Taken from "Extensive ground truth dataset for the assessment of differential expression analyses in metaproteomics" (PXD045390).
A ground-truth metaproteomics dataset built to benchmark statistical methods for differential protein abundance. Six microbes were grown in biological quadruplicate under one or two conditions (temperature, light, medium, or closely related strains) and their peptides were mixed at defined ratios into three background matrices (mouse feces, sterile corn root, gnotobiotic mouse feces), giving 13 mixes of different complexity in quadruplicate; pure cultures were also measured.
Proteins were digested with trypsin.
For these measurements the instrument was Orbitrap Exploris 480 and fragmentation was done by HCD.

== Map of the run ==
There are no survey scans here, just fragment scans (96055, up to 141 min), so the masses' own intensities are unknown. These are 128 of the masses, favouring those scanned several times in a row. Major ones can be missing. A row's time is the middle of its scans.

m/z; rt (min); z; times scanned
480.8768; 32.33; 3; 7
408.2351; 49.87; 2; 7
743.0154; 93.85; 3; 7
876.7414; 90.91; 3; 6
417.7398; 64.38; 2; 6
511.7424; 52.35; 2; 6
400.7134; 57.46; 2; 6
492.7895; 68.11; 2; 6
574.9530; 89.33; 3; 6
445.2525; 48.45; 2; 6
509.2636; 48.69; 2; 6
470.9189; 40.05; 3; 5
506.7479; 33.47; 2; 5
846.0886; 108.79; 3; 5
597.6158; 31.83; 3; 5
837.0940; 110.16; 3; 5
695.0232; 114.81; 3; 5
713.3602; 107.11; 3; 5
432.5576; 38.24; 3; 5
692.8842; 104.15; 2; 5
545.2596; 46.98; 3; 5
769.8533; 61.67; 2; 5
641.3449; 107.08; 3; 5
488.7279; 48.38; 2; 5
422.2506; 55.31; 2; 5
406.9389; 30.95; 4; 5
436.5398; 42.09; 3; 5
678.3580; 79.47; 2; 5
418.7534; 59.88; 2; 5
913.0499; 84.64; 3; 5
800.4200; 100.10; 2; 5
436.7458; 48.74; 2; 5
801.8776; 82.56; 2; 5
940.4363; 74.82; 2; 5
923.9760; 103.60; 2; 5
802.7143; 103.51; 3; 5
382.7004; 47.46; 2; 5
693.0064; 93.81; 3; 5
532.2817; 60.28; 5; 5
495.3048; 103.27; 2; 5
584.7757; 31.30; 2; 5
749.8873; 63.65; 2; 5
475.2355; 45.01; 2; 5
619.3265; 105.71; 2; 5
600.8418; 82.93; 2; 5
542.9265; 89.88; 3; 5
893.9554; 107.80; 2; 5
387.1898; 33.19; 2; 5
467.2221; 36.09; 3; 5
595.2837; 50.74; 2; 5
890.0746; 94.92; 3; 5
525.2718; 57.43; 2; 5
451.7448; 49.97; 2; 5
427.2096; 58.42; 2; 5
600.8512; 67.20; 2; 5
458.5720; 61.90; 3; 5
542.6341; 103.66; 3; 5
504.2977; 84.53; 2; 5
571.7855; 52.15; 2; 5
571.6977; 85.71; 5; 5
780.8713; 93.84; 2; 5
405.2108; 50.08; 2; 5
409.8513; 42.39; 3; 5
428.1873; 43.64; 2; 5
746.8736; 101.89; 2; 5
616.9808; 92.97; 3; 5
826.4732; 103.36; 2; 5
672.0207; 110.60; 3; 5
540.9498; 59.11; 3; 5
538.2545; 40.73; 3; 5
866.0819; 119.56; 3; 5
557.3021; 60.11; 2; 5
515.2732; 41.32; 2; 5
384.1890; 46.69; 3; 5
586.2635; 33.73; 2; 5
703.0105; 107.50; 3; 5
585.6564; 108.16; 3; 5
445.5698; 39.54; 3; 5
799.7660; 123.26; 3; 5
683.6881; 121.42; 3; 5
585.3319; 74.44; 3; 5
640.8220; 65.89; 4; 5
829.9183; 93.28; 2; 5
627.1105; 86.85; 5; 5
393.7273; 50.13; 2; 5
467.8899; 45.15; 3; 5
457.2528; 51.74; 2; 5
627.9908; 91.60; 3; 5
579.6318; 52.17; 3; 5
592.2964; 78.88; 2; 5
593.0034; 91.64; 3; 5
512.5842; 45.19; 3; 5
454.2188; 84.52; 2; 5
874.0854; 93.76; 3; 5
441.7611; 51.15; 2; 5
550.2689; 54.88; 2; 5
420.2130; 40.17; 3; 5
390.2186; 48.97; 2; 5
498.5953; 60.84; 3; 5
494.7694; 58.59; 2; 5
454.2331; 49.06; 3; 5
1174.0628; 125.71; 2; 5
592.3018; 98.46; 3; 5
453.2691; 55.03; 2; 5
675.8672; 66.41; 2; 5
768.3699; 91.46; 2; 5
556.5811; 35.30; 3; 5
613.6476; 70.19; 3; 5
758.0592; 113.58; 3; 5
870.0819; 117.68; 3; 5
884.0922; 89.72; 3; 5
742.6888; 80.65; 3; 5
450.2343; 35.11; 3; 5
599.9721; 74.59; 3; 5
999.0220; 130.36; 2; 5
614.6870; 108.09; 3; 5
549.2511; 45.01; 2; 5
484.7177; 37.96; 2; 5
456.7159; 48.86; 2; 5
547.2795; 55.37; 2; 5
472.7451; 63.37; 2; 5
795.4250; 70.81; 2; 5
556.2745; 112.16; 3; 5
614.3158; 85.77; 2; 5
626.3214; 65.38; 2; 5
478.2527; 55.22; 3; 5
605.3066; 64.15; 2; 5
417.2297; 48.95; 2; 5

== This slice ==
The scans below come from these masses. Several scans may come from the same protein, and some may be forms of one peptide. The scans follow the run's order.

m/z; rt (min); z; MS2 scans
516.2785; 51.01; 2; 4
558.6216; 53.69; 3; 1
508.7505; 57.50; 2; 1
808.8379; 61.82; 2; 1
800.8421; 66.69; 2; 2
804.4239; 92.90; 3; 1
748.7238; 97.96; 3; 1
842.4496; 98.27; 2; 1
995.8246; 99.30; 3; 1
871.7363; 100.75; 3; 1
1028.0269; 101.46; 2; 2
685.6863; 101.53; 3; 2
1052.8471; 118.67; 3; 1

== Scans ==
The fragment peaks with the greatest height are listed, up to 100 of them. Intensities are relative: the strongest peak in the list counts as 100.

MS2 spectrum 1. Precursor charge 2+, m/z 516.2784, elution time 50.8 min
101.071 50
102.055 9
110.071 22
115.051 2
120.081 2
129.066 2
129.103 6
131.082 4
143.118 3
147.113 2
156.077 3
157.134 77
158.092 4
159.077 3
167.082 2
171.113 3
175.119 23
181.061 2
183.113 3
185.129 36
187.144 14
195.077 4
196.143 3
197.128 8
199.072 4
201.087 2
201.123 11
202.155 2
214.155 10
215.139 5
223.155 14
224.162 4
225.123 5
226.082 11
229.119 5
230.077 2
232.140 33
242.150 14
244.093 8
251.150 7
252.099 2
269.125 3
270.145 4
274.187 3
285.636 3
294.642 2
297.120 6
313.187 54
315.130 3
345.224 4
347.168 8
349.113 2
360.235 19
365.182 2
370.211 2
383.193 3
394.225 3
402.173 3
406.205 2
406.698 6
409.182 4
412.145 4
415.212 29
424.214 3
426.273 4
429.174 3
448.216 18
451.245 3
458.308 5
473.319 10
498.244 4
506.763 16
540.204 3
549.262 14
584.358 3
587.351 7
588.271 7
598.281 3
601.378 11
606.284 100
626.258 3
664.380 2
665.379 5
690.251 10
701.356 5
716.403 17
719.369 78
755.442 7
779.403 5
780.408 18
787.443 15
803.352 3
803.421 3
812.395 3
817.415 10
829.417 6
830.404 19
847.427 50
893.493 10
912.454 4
Leading candidate: AIQLGTTDGR - 0.99
Protein: TPR repeat family protein (RL4131, Q1MBR3, Rhizobium johnstonii)
Annotated peaks:
175.119: y1
232.140: y2
347.168: y3
448.216: y4
549.262: y5
606.284: y6
719.369: y7
847.427: y8
424.214: y8^2
185.129: b2
313.187: b3
426.273: b4
158.092: y1-NH3
588.271: y6-H2O
294.642: y6-H2O^2
701.356: y7-H2O
829.417: y8-H2O
830.404: y8-NH3
415.212: y8-H2O^2
157.134: a2
131.082: int GT-CO
143.118: int LG-CO
159.077: int GT
171.113: int LG
214.155: int IQ-CO
242.150: int IQ
101.071: Q immonium
Likely also present: GGDSEEIIGR (2+, m/z 516.75): b2 115.051, b3 230.077, y3 345.224, y4 458.308, y5 587.351, y7 803.421

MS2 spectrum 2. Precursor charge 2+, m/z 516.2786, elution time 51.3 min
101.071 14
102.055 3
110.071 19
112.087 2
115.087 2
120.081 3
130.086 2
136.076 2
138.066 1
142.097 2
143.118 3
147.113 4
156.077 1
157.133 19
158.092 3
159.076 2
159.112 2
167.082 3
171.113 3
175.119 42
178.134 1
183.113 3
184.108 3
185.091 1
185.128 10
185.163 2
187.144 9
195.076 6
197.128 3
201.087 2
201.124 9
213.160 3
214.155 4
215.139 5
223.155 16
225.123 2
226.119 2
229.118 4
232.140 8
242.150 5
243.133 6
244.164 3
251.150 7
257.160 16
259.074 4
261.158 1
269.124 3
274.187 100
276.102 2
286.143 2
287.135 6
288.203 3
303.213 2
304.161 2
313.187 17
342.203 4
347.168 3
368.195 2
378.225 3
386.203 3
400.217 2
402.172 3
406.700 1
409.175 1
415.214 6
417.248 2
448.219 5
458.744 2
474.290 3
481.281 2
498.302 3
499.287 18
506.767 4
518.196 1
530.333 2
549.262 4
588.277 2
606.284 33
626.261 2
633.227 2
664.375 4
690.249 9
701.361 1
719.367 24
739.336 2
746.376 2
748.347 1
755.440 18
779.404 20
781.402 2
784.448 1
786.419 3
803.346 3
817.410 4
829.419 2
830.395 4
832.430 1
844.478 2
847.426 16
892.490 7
Same precursor as scan 1 and at about the same time. The peaks in common include that scan's y1, y2, y3, y4, y5, y6, y7 and y8.
Leading candidate: AIQLGTTDGR - 0.99
Protein: TPR repeat family protein (RL4131, Q1MBR3, Rhizobium johnstonii)
Annotated peaks:
175.119: y1
232.140: y2
347.168: y3
448.219: y4
549.262: y5
606.284: y6
719.367: y7
847.426: y8
185.128: b2
313.187: b3
158.092: y1-NH3
588.277: y6-H2O
701.361: y7-H2O
829.419: y8-H2O
830.395: y8-NH3
415.214: y8-H2O^2
157.133: a2
400.217: int QLGT
101.071: Q immonium
112.087: R-NH3 immonium

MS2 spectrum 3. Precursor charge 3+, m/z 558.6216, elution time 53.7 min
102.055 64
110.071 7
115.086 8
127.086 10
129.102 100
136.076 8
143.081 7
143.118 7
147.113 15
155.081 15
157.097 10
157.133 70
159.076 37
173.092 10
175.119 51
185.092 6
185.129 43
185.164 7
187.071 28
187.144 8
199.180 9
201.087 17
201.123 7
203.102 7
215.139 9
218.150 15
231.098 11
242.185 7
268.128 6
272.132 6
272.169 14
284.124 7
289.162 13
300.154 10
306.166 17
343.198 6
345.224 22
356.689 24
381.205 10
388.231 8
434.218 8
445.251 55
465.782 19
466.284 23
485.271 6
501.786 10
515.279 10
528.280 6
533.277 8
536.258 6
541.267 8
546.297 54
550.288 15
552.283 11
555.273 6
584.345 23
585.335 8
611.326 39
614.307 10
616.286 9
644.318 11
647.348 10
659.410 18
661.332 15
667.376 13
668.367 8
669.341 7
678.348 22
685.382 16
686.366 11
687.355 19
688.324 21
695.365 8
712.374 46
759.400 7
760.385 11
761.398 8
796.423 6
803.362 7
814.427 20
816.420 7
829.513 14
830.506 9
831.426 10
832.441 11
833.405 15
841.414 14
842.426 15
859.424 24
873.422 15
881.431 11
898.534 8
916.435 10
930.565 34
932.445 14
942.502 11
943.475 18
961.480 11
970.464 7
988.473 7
Leading candidate: none found

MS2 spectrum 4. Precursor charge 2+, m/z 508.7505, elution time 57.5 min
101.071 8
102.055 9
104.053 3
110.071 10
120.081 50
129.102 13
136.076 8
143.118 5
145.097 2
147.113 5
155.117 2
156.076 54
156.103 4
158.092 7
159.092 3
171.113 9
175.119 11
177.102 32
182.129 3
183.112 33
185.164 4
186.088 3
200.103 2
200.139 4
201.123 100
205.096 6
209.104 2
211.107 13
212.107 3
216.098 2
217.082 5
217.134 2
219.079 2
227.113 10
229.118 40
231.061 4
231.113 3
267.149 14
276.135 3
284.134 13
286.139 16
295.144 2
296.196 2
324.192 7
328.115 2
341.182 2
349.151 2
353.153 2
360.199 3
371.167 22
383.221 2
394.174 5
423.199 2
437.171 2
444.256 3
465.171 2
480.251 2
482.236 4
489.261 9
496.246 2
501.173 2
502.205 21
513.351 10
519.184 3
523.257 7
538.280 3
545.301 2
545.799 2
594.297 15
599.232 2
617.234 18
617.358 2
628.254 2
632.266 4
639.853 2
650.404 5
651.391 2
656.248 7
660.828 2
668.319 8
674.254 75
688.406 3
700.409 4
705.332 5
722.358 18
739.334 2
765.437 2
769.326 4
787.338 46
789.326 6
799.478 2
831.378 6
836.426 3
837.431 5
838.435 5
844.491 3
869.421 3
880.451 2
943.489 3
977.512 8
Leading candidate: FFQAYANR - 0.99
Protein: TPR repeat family protein (RL4131, Q1MBR3, Rhizobium johnstonii)
Annotated peaks:
175.119: y1
360.199: y3
523.257: y4
594.297: y5
722.358: y6
869.421: y7
295.144: b2
423.199: b3
158.092: y1-NH3
705.332: y6-NH3
267.149: a2
101.071: Q immonium
120.081: F immonium
136.076: Y immonium
Likely also present: EVLGDMSGAH (2+, m/z 508.23): y1 156.076, y2 227.113, b2 229.118, y3 284.134, y4 371.167, y5 502.205, y6 617.234, y7 674.254, y8 787.338

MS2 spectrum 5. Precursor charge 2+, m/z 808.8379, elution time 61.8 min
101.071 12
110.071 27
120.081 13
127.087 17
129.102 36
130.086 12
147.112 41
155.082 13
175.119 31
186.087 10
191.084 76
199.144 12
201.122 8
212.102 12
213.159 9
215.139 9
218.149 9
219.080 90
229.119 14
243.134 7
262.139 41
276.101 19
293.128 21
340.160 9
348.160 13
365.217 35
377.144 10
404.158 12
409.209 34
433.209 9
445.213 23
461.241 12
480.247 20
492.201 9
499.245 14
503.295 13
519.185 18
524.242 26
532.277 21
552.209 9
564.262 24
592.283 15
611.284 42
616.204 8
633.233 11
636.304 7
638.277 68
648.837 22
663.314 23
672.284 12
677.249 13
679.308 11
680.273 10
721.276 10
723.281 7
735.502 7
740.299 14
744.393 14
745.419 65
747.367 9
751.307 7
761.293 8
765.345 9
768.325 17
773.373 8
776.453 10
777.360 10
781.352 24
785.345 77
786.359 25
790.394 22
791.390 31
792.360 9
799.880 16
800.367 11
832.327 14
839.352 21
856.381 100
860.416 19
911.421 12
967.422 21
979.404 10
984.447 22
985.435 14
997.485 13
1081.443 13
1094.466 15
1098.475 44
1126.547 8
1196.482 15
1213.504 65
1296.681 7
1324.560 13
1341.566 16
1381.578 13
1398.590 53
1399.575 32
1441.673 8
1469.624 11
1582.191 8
Leading candidate: M(+15.99)AGQDNQAFNDFDK - 0.99
Protein: TPR repeat family protein (RL4131, Q1MBR3, Rhizobium johnstonii)
Annotated peaks:
147.112: y1
262.139: y2
409.209: y3
524.242: y4
638.277: y5
785.345: y6
856.381: y7
984.447: y8
1098.475: y9
1213.504: y10
1341.566: y11
1398.590: y12
1469.624: y13
219.080: b2
276.101: b3
404.158: b4
519.185: b5
633.233: b6
761.293: b7
832.327: b8
979.404: b9
129.102: y1-H2O
130.086: y1-NH3
768.325: y6-NH3
839.352: y7-NH3
967.422: y8-NH3
1081.443: y9-NH3
1196.482: y10-NH3
1324.560: y11-NH3
1381.578: y12-NH3
155.082: b2-CH4SO
212.102: b3-CH4SO
340.160: b4-CH4SO
616.204: b6-NH3
191.084: a2
186.087: int GQ
377.144: int FND
101.071: Q immonium
120.081: F immonium

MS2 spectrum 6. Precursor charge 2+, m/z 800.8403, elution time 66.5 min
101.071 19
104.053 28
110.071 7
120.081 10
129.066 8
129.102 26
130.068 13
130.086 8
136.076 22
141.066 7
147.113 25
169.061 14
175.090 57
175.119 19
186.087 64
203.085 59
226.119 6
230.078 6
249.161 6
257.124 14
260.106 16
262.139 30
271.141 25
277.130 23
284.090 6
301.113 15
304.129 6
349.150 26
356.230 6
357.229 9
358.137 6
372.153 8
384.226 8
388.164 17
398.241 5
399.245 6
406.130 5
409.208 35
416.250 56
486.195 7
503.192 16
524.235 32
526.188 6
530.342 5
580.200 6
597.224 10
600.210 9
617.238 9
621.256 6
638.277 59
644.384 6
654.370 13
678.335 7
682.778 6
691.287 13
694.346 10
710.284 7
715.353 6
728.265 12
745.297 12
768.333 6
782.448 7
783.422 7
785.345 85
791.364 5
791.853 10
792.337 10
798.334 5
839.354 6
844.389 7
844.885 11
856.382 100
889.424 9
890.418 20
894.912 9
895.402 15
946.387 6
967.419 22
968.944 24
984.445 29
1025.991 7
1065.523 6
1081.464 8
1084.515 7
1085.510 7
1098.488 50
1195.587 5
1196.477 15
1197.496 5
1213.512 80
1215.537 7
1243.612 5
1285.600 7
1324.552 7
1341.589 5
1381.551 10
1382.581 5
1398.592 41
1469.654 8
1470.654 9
Against scan 5, this peptide measures about 16.00 Da lighter. Recurring here: scan 5's y4, y5, y6, y7, y8, y9, y10 and y12. Shifted by that mass: scan 5's b2 to 203.085, b3 to 260.106, b4 to 388.164, b5 to 503.192, b6 to 617.238.
Leading candidate: MAGQDNQAFNDFDK - 0.99
Protein: TPR repeat family protein (RL4131, Q1MBR3, Rhizobium johnstonii)
Annotated peaks:
147.113: y1
262.139: y2
409.208: y3
524.235: y4
638.277: y5
785.345: y6
856.382: y7
984.445: y8
1098.488: y9
1213.512: y10
1398.592: y12
203.085: b2
260.106: b3
388.164: b4
503.192: b5
617.238: b6
745.297: b7
129.102: y1-H2O
130.086: y1-NH3
621.256: y5-NH3
839.354: y7-NH3
967.419: y8-NH3
1081.464: y9-NH3
1196.477: y10-NH3
1324.552: y11-NH3
691.287: y12-NH3^2
600.210: b6-NH3
728.265: b7-NH3
175.090: a2
129.066: int AG
186.087: int GQ
230.078: int DN
257.124: int AGQ
301.113: int GQD
358.137: int QDN
372.153: int AGQD
486.195: int QDNQ
101.071: Q immonium
104.053: M immonium
120.081: F immonium

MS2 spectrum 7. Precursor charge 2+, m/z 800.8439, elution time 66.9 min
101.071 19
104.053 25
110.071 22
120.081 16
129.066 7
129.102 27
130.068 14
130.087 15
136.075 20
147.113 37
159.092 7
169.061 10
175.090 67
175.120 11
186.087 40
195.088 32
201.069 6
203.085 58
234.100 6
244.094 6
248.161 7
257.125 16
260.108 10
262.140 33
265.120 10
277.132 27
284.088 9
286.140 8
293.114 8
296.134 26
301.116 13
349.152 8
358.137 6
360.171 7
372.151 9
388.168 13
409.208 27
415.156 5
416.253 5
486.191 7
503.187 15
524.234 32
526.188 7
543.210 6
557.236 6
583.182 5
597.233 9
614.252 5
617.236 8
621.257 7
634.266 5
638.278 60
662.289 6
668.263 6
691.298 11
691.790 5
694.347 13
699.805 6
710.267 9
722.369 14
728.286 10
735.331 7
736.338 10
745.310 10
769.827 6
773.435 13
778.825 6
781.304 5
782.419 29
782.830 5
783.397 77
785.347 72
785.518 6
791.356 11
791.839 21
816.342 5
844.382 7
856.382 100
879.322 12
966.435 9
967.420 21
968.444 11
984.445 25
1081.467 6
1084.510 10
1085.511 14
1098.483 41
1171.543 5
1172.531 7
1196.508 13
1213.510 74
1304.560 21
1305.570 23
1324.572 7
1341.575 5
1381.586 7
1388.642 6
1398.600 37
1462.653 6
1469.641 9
Same precursor as scan 6 and at about the same time. The peaks in common include scan 6's y4, y5, y6, y7, y8, y9, y10 and y12.
Leading candidate: MAGQDNQAFNDFDK - 0.90
Protein: TPR repeat family protein (RL4131, Q1MBR3, Rhizobium johnstonii)
Annotated peaks:
147.113: y1
262.140: y2
409.208: y3
524.234: y4
638.278: y5
785.347: y6
856.382: y7
984.445: y8
1098.483: y9
1213.510: y10
1341.575: y11
1398.600: y12
699.805: y12^2
1469.641: y13
735.331: y13^2
203.085: b2
260.108: b3
388.168: b4
503.187: b5
617.236: b6
816.342: b8
129.102: y1-H2O
130.087: y1-NH3
621.257: y5-NH3
966.435: y8-H2O
967.420: y8-NH3
1081.467: y9-NH3
662.289: y11-H2O^2
1381.586: y12-NH3
691.298: y12-NH3^2
175.090: a2
360.171: a4
791.839: p-H2O^2
129.066: int AG
186.087: int GQ
244.094: int QD
257.125: int AGQ
301.116: int GQD
358.137: int QDN
372.151: int AGQD
415.156: int GQDN
486.191: int QDNQ
101.071: Q immonium
104.053: M immonium
120.081: F immonium

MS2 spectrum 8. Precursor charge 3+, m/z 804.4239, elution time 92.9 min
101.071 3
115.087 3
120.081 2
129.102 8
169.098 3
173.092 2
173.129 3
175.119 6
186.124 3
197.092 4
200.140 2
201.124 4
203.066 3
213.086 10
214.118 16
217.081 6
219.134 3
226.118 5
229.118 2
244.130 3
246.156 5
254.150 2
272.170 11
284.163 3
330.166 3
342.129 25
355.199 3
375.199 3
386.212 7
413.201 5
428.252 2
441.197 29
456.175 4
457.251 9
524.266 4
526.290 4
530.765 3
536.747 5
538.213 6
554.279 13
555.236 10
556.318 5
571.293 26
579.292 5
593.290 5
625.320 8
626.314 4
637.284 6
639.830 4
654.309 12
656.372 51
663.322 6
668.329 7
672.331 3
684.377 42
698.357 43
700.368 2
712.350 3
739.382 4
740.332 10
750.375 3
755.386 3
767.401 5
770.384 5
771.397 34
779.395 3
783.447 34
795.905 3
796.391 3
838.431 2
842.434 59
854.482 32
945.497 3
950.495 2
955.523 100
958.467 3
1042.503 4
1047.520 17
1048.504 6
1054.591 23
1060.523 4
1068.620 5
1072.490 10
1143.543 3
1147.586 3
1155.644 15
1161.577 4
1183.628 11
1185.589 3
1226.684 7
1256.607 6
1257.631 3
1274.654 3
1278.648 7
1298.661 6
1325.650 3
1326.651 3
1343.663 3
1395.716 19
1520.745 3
Leading candidate: IDKAQGSEENIASLTAVINANPR - 0.99
Protein: TPR repeat family protein (RL4131, Q1MBR3, Rhizobium johnstonii)
Annotated peaks:
175.119: y1
272.170: y2
386.212: y3
457.251: y4
571.293: y5
684.377: y6
783.447: y7
854.482: y8
955.523: y9
1068.620: y10
1155.644: y11
1226.684: y12
229.118: b2
428.252: b4
556.318: b5
700.368: b7
1072.490: b10
536.747: b10^2
1185.589: b11
593.290: b11^2
1256.607: b12
1343.663: b13
672.331: b13^2
779.395: b15^2
554.279: y5-NH3
526.290: y10-NH3^2
1325.650: b13-H2O
663.322: b13-H2O^2
770.384: b15-H2O^2
201.124: a2
101.071: Q immonium
1326.651: b13-H2O iso1

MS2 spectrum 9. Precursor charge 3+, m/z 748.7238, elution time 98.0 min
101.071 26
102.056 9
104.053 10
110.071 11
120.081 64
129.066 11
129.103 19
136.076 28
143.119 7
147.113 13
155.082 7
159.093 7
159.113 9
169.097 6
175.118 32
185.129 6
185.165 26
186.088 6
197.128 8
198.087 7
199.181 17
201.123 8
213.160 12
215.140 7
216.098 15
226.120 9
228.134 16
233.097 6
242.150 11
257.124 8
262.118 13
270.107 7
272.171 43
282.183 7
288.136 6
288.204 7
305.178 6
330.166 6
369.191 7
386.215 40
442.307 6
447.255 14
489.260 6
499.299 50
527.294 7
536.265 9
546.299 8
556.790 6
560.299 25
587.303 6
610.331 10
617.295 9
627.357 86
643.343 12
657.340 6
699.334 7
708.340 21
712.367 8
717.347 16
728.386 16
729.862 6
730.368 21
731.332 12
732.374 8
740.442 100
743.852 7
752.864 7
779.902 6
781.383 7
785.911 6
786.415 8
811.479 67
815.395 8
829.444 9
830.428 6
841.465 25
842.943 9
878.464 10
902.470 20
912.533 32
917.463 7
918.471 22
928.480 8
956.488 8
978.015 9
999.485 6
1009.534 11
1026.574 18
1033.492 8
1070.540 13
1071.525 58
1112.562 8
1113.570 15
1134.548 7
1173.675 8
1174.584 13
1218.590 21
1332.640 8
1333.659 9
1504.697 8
Leading candidate: AGQFRPALN(+0.98)DFNTALQINPR - 0.99
Protein: TPR repeat family protein (RL4131, Q1MBR3, Rhizobium johnstonii)
Annotated peaks:
175.118: y1
272.171: y2
386.215: y3
499.299: y4
627.357: y5
740.442: y6
811.479: y7
912.533: y8
1026.574: y9
842.943: y15^2
129.066: b2
257.124: b3
560.299: b5
657.340: b6
728.386: b7
841.465: b8
956.488: b9
1071.525: b10
536.265: b10^2
1218.590: b11
1332.640: b12
717.347: b13^2
1504.697: b14
752.864: b14^2
369.191: y3-NH3
610.331: y5-NH3
1009.534: y9-NH3
708.340: b13-H2O^2
743.852: b14-H2O^2
101.071: a2
169.097: int PA
185.129: int AL
186.088: int GQ
198.087: int NT-H2O
216.098: int NT
228.134: int IN
242.150: int LQ
262.118: int FN
282.183: int PAL
489.260: int GQFR
120.081: F immonium

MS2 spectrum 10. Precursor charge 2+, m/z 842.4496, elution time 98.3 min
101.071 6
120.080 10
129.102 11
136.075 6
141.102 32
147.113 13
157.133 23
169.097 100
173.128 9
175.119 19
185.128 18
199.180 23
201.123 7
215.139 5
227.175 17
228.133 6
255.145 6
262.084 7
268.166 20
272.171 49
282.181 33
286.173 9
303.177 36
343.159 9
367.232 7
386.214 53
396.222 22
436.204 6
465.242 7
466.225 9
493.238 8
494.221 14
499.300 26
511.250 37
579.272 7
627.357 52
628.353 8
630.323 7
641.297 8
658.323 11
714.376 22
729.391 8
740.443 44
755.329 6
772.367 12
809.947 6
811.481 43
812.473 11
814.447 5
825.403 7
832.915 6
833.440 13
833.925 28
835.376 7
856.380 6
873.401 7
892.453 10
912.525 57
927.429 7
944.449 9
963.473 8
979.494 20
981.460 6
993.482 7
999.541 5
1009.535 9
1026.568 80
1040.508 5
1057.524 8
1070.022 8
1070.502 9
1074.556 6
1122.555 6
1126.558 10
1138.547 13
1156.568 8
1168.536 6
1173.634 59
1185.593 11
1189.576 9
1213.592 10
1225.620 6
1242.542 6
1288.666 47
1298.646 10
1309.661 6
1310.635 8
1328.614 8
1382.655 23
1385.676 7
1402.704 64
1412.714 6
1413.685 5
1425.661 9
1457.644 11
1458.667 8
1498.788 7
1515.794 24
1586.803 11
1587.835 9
Relative to scan 9, this peptide measures about 560.26 Da lighter. Shared peaks include that scan's y2, y3, y4, y5, y6, y7, y8 and y9. Shifted by that mass: scan 9's b9 to 396.222 (b4 here), b10 to 511.250 (b5 here), b11 to 658.323 (b6 here), b12 to 772.367 (b7 here), b14 to 944.449 (b9 here).
Leading candidate: PALNDFNTALQINPR - 0.99
Protein: TPR repeat family protein (RL4131, Q1MBR3, Rhizobium johnstonii)
Annotated peaks:
175.119: y1
272.171: y2
386.214: y3
499.300: y4
627.357: y5
740.443: y6
811.481: y7
912.525: y8
1026.568: y9
1173.634: y10
1288.666: y11
1402.704: y12
1515.794: y13
169.097: b2
282.181: b3
396.222: b4
511.250: b5
658.323: b6
772.367: b7
873.401: b8
944.449: b9
1057.524: b10
1185.593: b11
1412.714: b13
255.145: y2-NH3
1009.535: y9-NH3
1385.676: y12-NH3
493.238: b5-H2O
494.221: b5-NH3
641.297: b6-NH3
755.329: b7-NH3
856.380: b8-NH3
927.429: b9-NH3
1040.508: b10-NH3
141.102: a2
630.323: a6
833.440: p-H2O^2
833.925: p-NH3^2
157.133: int AL-CO
185.128: int AL
228.133: int LN
268.166: int TAL-H2O
286.173: int TAL
343.159: int LND
101.071: Q immonium
120.080: F immonium

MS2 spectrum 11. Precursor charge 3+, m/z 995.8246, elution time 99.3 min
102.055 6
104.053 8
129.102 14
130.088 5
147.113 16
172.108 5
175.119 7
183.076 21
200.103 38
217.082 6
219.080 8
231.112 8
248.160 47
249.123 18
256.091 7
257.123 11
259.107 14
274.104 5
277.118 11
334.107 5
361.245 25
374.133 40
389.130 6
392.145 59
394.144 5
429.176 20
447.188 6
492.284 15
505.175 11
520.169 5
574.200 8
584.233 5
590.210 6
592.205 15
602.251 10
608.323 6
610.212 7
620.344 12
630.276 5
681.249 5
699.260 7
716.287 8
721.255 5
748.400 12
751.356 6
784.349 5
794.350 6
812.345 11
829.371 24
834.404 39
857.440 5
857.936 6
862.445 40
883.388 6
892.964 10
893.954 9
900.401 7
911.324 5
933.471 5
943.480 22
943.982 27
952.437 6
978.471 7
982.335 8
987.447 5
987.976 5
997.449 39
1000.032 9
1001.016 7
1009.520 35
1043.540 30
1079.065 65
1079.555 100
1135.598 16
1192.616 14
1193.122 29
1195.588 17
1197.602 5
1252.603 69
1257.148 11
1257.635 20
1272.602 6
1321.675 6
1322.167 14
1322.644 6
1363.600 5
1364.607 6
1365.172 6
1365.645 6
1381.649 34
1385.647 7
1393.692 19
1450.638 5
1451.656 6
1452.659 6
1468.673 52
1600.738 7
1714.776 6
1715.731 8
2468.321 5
Leading candidate: AQGSEENIASLTAVINANPRDPEGYNVR - 0.99
Protein: TPR repeat family protein (RL4131, Q1MBR3, Rhizobium johnstonii)
Annotated peaks:
175.119: y1
608.323: y5
834.404: y7
751.356: y13^2
857.440: y15^2
892.964: y16^2
943.480: y17^2
1000.032: y18^2
1043.540: y19^2
1079.065: y20^2
1135.598: y21^2
1192.616: y22^2
1257.148: y23^2
1321.675: y24^2
1365.172: y25^2
1393.692: y26^2
200.103: b2
257.123: b3
602.251: b6
716.287: b7
829.371: b8
900.401: b9
987.447: b10
1272.602: b13
183.076: b2-NH3
584.233: b6-H2O
699.260: b7-NH3
812.345: b8-NH3
883.388: b9-NH3
172.108: a2
256.091: int GSE-H2O
274.104: int GSE
447.188: int PEGY
102.055: E immonium
857.936: y15^2 iso1
943.982: y17^2 iso1
1193.122: y22^2 iso1
1322.167: y24^2 iso1
Likely also present: EFDMSEGDAFNQQMITK (2+, m/z 995.93): y1 147.113, y2 248.160, b2 277.118, y3 361.245, b3 392.145, y4 492.284, y5 620.344, y6 748.400, y7 862.445, y8 1009.520, y10 1195.588, y11 1252.603, y12 1381.649, y13 1468.673

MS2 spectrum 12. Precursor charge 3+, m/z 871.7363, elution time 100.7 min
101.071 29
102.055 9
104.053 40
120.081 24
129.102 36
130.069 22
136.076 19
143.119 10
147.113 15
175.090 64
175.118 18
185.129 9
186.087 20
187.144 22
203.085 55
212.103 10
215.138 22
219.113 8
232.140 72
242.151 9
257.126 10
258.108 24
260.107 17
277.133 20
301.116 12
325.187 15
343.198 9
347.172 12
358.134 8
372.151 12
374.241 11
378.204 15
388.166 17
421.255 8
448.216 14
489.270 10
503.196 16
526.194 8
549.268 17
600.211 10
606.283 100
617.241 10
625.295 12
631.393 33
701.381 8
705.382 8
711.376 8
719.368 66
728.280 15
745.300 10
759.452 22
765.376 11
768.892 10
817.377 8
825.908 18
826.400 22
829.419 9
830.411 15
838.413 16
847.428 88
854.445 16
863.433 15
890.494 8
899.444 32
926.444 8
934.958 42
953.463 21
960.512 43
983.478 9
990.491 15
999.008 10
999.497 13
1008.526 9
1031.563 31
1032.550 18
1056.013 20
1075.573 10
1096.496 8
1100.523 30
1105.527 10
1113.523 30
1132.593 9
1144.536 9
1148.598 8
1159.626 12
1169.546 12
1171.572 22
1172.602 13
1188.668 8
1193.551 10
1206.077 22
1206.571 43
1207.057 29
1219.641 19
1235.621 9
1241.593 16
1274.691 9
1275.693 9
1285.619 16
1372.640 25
Against scan 7, the neutral mass is about 1012.51 Da heavier. Recurring here: that scan's b2, b3, b4, b5 and b6. Shifted by that mass, divided by the ion's charge: scan 7's y1 to 1159.626 (y11 here), y12^2 to 1206.077 (y22^2 here), y13^2 to 1241.593 (y23^2 here).
Leading candidate: MAGQDNQAFNDFDKAIQLGTTDGR - 0.99
Protein: TPR repeat family protein (RL4131, Q1MBR3, Rhizobium johnstonii)
Annotated peaks:
175.118: y1
232.140: y2
347.172: y3
448.216: y4
549.268: y5
606.283: y6
719.368: y7
847.428: y8
960.512: y9
1031.563: y10
1159.626: y11
1274.691: y12
711.376: y13^2
768.892: y14^2
825.908: y15^2
899.444: y16^2
934.958: y17^2
999.008: y18^2
1056.013: y19^2
1113.523: y20^2
1206.077: y22^2
1241.593: y23^2
203.085: b2
260.107: b3
388.166: b4
503.196: b5
617.241: b6
745.300: b7
829.419: y8-H2O
830.411: y8-NH3
926.444: y17-NH3^2
990.491: y18-NH3^2
600.211: b6-NH3
728.280: b7-NH3
175.090: a2
185.129: int AI
186.087: int GQ
219.113: int AF
242.151: int IQ
257.126: int AGQ
301.116: int GQD
358.134: int QDN
372.151: int AGQD
101.071: Q immonium
104.053: M immonium
120.081: F immonium
1206.571: y22^2 iso1
1275.693: y12 iso1
Likely also present: EAGLSNAFDSYVDGAVK (2+, m/z 871.92): y1 147.113, b3 258.108, y4 374.241, y5 489.270, y9 953.463, y10 1100.523, y11 1171.572, y13 1372.640

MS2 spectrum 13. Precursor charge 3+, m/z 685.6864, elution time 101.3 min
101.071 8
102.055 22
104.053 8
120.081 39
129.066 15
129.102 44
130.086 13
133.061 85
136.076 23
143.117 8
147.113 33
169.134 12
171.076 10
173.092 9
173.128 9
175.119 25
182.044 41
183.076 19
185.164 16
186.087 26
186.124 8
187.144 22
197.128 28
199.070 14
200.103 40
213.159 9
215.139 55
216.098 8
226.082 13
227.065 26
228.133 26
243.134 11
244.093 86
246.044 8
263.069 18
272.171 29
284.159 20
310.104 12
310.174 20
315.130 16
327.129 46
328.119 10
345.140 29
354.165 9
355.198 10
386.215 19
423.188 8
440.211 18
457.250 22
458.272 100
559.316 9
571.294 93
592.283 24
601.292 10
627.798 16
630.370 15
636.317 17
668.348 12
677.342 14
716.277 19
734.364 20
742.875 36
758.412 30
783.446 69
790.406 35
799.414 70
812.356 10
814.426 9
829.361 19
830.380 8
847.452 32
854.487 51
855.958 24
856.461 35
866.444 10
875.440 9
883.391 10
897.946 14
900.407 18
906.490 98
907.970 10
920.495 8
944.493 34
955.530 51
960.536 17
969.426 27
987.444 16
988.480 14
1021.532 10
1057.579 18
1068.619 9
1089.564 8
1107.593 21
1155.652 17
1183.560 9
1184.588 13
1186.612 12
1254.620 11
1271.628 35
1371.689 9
Against scan 8, this peptide measures about 356.21 Da lighter. The peaks in common include that scan's y3, y4, y5, y7, y8, y9, y10 and y11. Shifted by that mass: scan 8's b5 to 200.103 (b2 here), b10 to 716.277 (b7 here), b11 to 829.361 (b8 here), b12 to 900.407 (b9 here), b13 to 987.444 (b10 here).
Leading candidate: AQGSEENIASLTAVINANPR - 0.99
Protein: TPR repeat family protein (RL4131, Q1MBR3, Rhizobium johnstonii)
Annotated peaks:
175.119: y1
272.171: y2
386.215: y3
457.250: y4
571.294: y5
783.446: y7
854.487: y8
955.530: y9
1068.619: y10
1155.652: y11
856.461: y16^2
200.103: b2
716.277: b7
829.361: b8
900.407: b9
987.444: b10
1371.689: b14
847.452: y16-H2O^2
183.076: b2-NH3
327.129: b4-NH3
812.356: b8-NH3
883.391: b9-NH3
969.426: b10-H2O
1183.560: b12-H2O
1254.620: b13-H2O
101.071: Q immonium
102.055: E immonium

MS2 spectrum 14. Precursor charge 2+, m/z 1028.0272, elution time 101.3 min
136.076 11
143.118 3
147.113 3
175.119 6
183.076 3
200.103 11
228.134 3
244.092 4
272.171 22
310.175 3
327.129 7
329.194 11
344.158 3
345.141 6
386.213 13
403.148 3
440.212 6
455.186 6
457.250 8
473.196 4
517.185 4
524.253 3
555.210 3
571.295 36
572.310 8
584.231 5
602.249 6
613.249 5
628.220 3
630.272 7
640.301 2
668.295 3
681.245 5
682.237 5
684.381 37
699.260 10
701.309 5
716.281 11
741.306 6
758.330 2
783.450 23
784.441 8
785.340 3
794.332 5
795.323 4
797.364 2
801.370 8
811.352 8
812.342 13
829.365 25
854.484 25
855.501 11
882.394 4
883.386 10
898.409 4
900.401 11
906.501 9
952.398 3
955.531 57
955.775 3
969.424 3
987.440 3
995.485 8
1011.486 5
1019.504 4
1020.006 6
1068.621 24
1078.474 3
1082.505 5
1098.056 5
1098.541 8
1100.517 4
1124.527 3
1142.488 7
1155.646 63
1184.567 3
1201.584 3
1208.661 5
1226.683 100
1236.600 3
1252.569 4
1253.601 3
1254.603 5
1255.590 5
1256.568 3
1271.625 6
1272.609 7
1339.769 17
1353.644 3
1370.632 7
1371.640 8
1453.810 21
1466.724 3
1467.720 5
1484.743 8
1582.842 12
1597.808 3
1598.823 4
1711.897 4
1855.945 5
The same neutral mass as scan 13, in a different charge state and at about the same time. Recurring here: scan 13's y3, y4, y5, y7, y8, y9, y10 and y11.
Leading candidate: AQGSEENIASLTAVINANPR - 0.99
Protein: TPR repeat family protein (RL4131, Q1MBR3, Rhizobium johnstonii)
Annotated peaks:
175.119: y1
272.171: y2
386.213: y3
457.250: y4
571.295: y5
684.381: y6
783.450: y7
854.484: y8
955.531: y9
1068.621: y10
1155.646: y11
1226.683: y12
1339.769: y13
1453.810: y14
1582.842: y15
1711.897: y16
1855.945: y18
200.103: b2
344.158: b4
473.196: b5
602.249: b6
716.281: b7
829.365: b8
900.401: b9
987.440: b10
1100.517: b11
1201.584: b12
1272.609: b13
1484.743: b15
1598.823: b16
1208.661: y12-H2O
183.076: b2-NH3
327.129: b4-NH3
455.186: b5-H2O
584.231: b6-H2O
699.260: b7-NH3
811.352: b8-H2O
812.342: b8-NH3
882.394: b9-H2O
883.386: b9-NH3
969.424: b10-H2O
1082.505: b11-H2O
1254.603: b13-H2O
1255.590: b13-NH3
1353.644: b14-H2O
1466.724: b15-H2O
1467.720: b15-NH3
801.370: a8
1019.504: p-NH3^2
228.134: int NI
244.092: int EN
403.148: int GSEE
1020.006: p-NH3^2 iso1

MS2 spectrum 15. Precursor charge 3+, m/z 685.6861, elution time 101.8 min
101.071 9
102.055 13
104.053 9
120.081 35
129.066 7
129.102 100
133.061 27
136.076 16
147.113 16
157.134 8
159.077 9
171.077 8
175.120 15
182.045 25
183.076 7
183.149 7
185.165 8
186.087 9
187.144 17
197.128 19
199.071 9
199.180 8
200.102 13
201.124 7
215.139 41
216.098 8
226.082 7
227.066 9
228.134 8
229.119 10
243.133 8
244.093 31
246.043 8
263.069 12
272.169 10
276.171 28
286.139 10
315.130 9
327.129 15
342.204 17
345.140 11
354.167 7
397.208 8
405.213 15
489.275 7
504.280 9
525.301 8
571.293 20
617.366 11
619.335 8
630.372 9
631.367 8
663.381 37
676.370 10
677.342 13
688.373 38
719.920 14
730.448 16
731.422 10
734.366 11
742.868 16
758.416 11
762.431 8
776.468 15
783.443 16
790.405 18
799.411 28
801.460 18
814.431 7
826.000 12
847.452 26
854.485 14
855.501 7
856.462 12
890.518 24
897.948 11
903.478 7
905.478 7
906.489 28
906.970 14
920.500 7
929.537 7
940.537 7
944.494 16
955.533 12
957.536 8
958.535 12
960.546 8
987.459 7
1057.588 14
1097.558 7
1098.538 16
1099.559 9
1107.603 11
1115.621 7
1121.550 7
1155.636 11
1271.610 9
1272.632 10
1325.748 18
The same precursor as scan 13 and at about the same time. The peaks in common include that scan's y1, y2, y5, y7, y8, y9, y11 and y16^2.
Leading candidate: AQGSEENIASLTAVINANPR - 0.90
Protein: TPR repeat family protein (RL4131, Q1MBR3, Rhizobium johnstonii)
Annotated peaks:
175.120: y1
272.169: y2
571.293: y5
783.443: y7
854.485: y8
955.533: y9
1155.636: y11
856.462: y16^2
200.102: b2
1272.632: b13
847.452: y16-H2O^2
183.076: b2-NH3
327.129: b4-NH3
101.071: Q immonium
102.055: E immonium
Likely also present: FKEVILPLADKLGAAVGASR (3+, m/z 685.74): b2 276.171, b3 405.213, y5 489.275, b4 504.280, b5 617.366, y8 688.373, b6 730.448, y9 801.460, y12 1115.621, y14 1325.748

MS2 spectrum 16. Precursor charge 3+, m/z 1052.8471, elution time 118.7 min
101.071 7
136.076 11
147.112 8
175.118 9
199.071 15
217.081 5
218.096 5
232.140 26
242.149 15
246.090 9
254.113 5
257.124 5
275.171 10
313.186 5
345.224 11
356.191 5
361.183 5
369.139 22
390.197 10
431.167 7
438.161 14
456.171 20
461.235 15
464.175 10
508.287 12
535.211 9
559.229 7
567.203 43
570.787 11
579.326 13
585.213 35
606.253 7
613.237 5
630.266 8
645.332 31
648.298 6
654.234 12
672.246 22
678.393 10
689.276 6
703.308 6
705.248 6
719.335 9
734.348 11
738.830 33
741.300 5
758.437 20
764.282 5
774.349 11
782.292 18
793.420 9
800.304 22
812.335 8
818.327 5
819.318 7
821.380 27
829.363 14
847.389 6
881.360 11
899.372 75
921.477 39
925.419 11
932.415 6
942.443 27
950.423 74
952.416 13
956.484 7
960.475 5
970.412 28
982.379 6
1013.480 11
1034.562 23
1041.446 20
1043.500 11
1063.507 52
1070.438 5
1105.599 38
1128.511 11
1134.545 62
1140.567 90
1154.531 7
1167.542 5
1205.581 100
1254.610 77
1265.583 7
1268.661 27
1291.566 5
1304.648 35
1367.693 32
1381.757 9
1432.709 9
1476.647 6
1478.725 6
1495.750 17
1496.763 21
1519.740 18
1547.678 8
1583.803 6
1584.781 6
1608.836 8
Leading candidate: NMGQQAQAIADYNAALQINPSYDVAYIGR as its M+1 isotope - 0.99
Protein: TPR repeat family protein (RL4131, Q1MBR3, Rhizobium johnstonii)
Annotated peaks:
175.118: y1
232.140: y2
345.224: y3
508.287: y4
579.326: y5
678.393: y6
793.420: y7
956.484: y8
1140.567: y10
570.787: y10^2
1254.610: y11
1367.693: y12
1495.750: y13
1608.836: y14
246.090: b2
431.167: b4
559.229: b5
630.266: b6
829.363: b8
942.443: b9
1013.480: b10
1128.511: b11
1291.566: b12
1476.647: b14
1547.678: b15
1478.725: y13-NH3
1063.507: y19-NH3^2
613.237: b6-NH3
741.300: b7-NH3
812.335: b8-NH3
925.419: b9-NH3
218.096: a2
257.124: int NAA
313.186: int QAI
356.191: int QIN
464.175: int ADYN
101.071: Q immonium
136.076: Y immonium
1496.763: y13 iso1

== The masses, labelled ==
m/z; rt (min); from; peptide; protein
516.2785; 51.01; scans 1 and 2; AIQLGTTDGR; TPR repeat family protein (Q1MBR3)
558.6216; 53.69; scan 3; unknown; -
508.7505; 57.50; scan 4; FFQAYANR; TPR repeat family protein (Q1MBR3)
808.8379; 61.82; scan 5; M(+15.99)AGQDNQAFNDFDK; TPR repeat family protein (Q1MBR3)
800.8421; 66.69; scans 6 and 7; MAGQDNQAFNDFDK; TPR repeat family protein (Q1MBR3)
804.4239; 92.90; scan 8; IDKAQGSEENIASLTAVINANPR; TPR repeat family protein (Q1MBR3)
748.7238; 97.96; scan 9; AGQFRPALN(+0.98)DFNTALQINPR; TPR repeat family protein (Q1MBR3)
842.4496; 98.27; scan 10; PALNDFNTALQINPR; TPR repeat family protein (Q1MBR3)
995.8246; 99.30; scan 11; AQGSEENIASLTAVINANPRDPEGYNVR; TPR repeat family protein (Q1MBR3)
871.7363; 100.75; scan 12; MAGQDNQAFNDFDKAIQLGTTDGR; TPR repeat family protein (Q1MBR3)
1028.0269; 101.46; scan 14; AQGSEENIASLTAVINANPR; TPR repeat family protein (Q1MBR3)
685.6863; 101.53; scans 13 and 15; AQGSEENIASLTAVINANPR; TPR repeat family protein (Q1MBR3)
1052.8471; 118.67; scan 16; NMGQQAQAIADYNAALQINPSYDVAYIGR as its M+1 isotope; TPR repeat family protein (Q1MBR3)

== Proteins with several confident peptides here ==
- Scans 1, 2, 4, 5, 6, 7, 8, 9, 10, 11, 12, 13, 14, 15 and 16: 10 peptides of TPR repeat family protein (RL4131, Q1MBR3, Rhizobium johnstonii). These scans cover residues 46-76, 83-110, 116-144 and 150-173 of its 289 residues.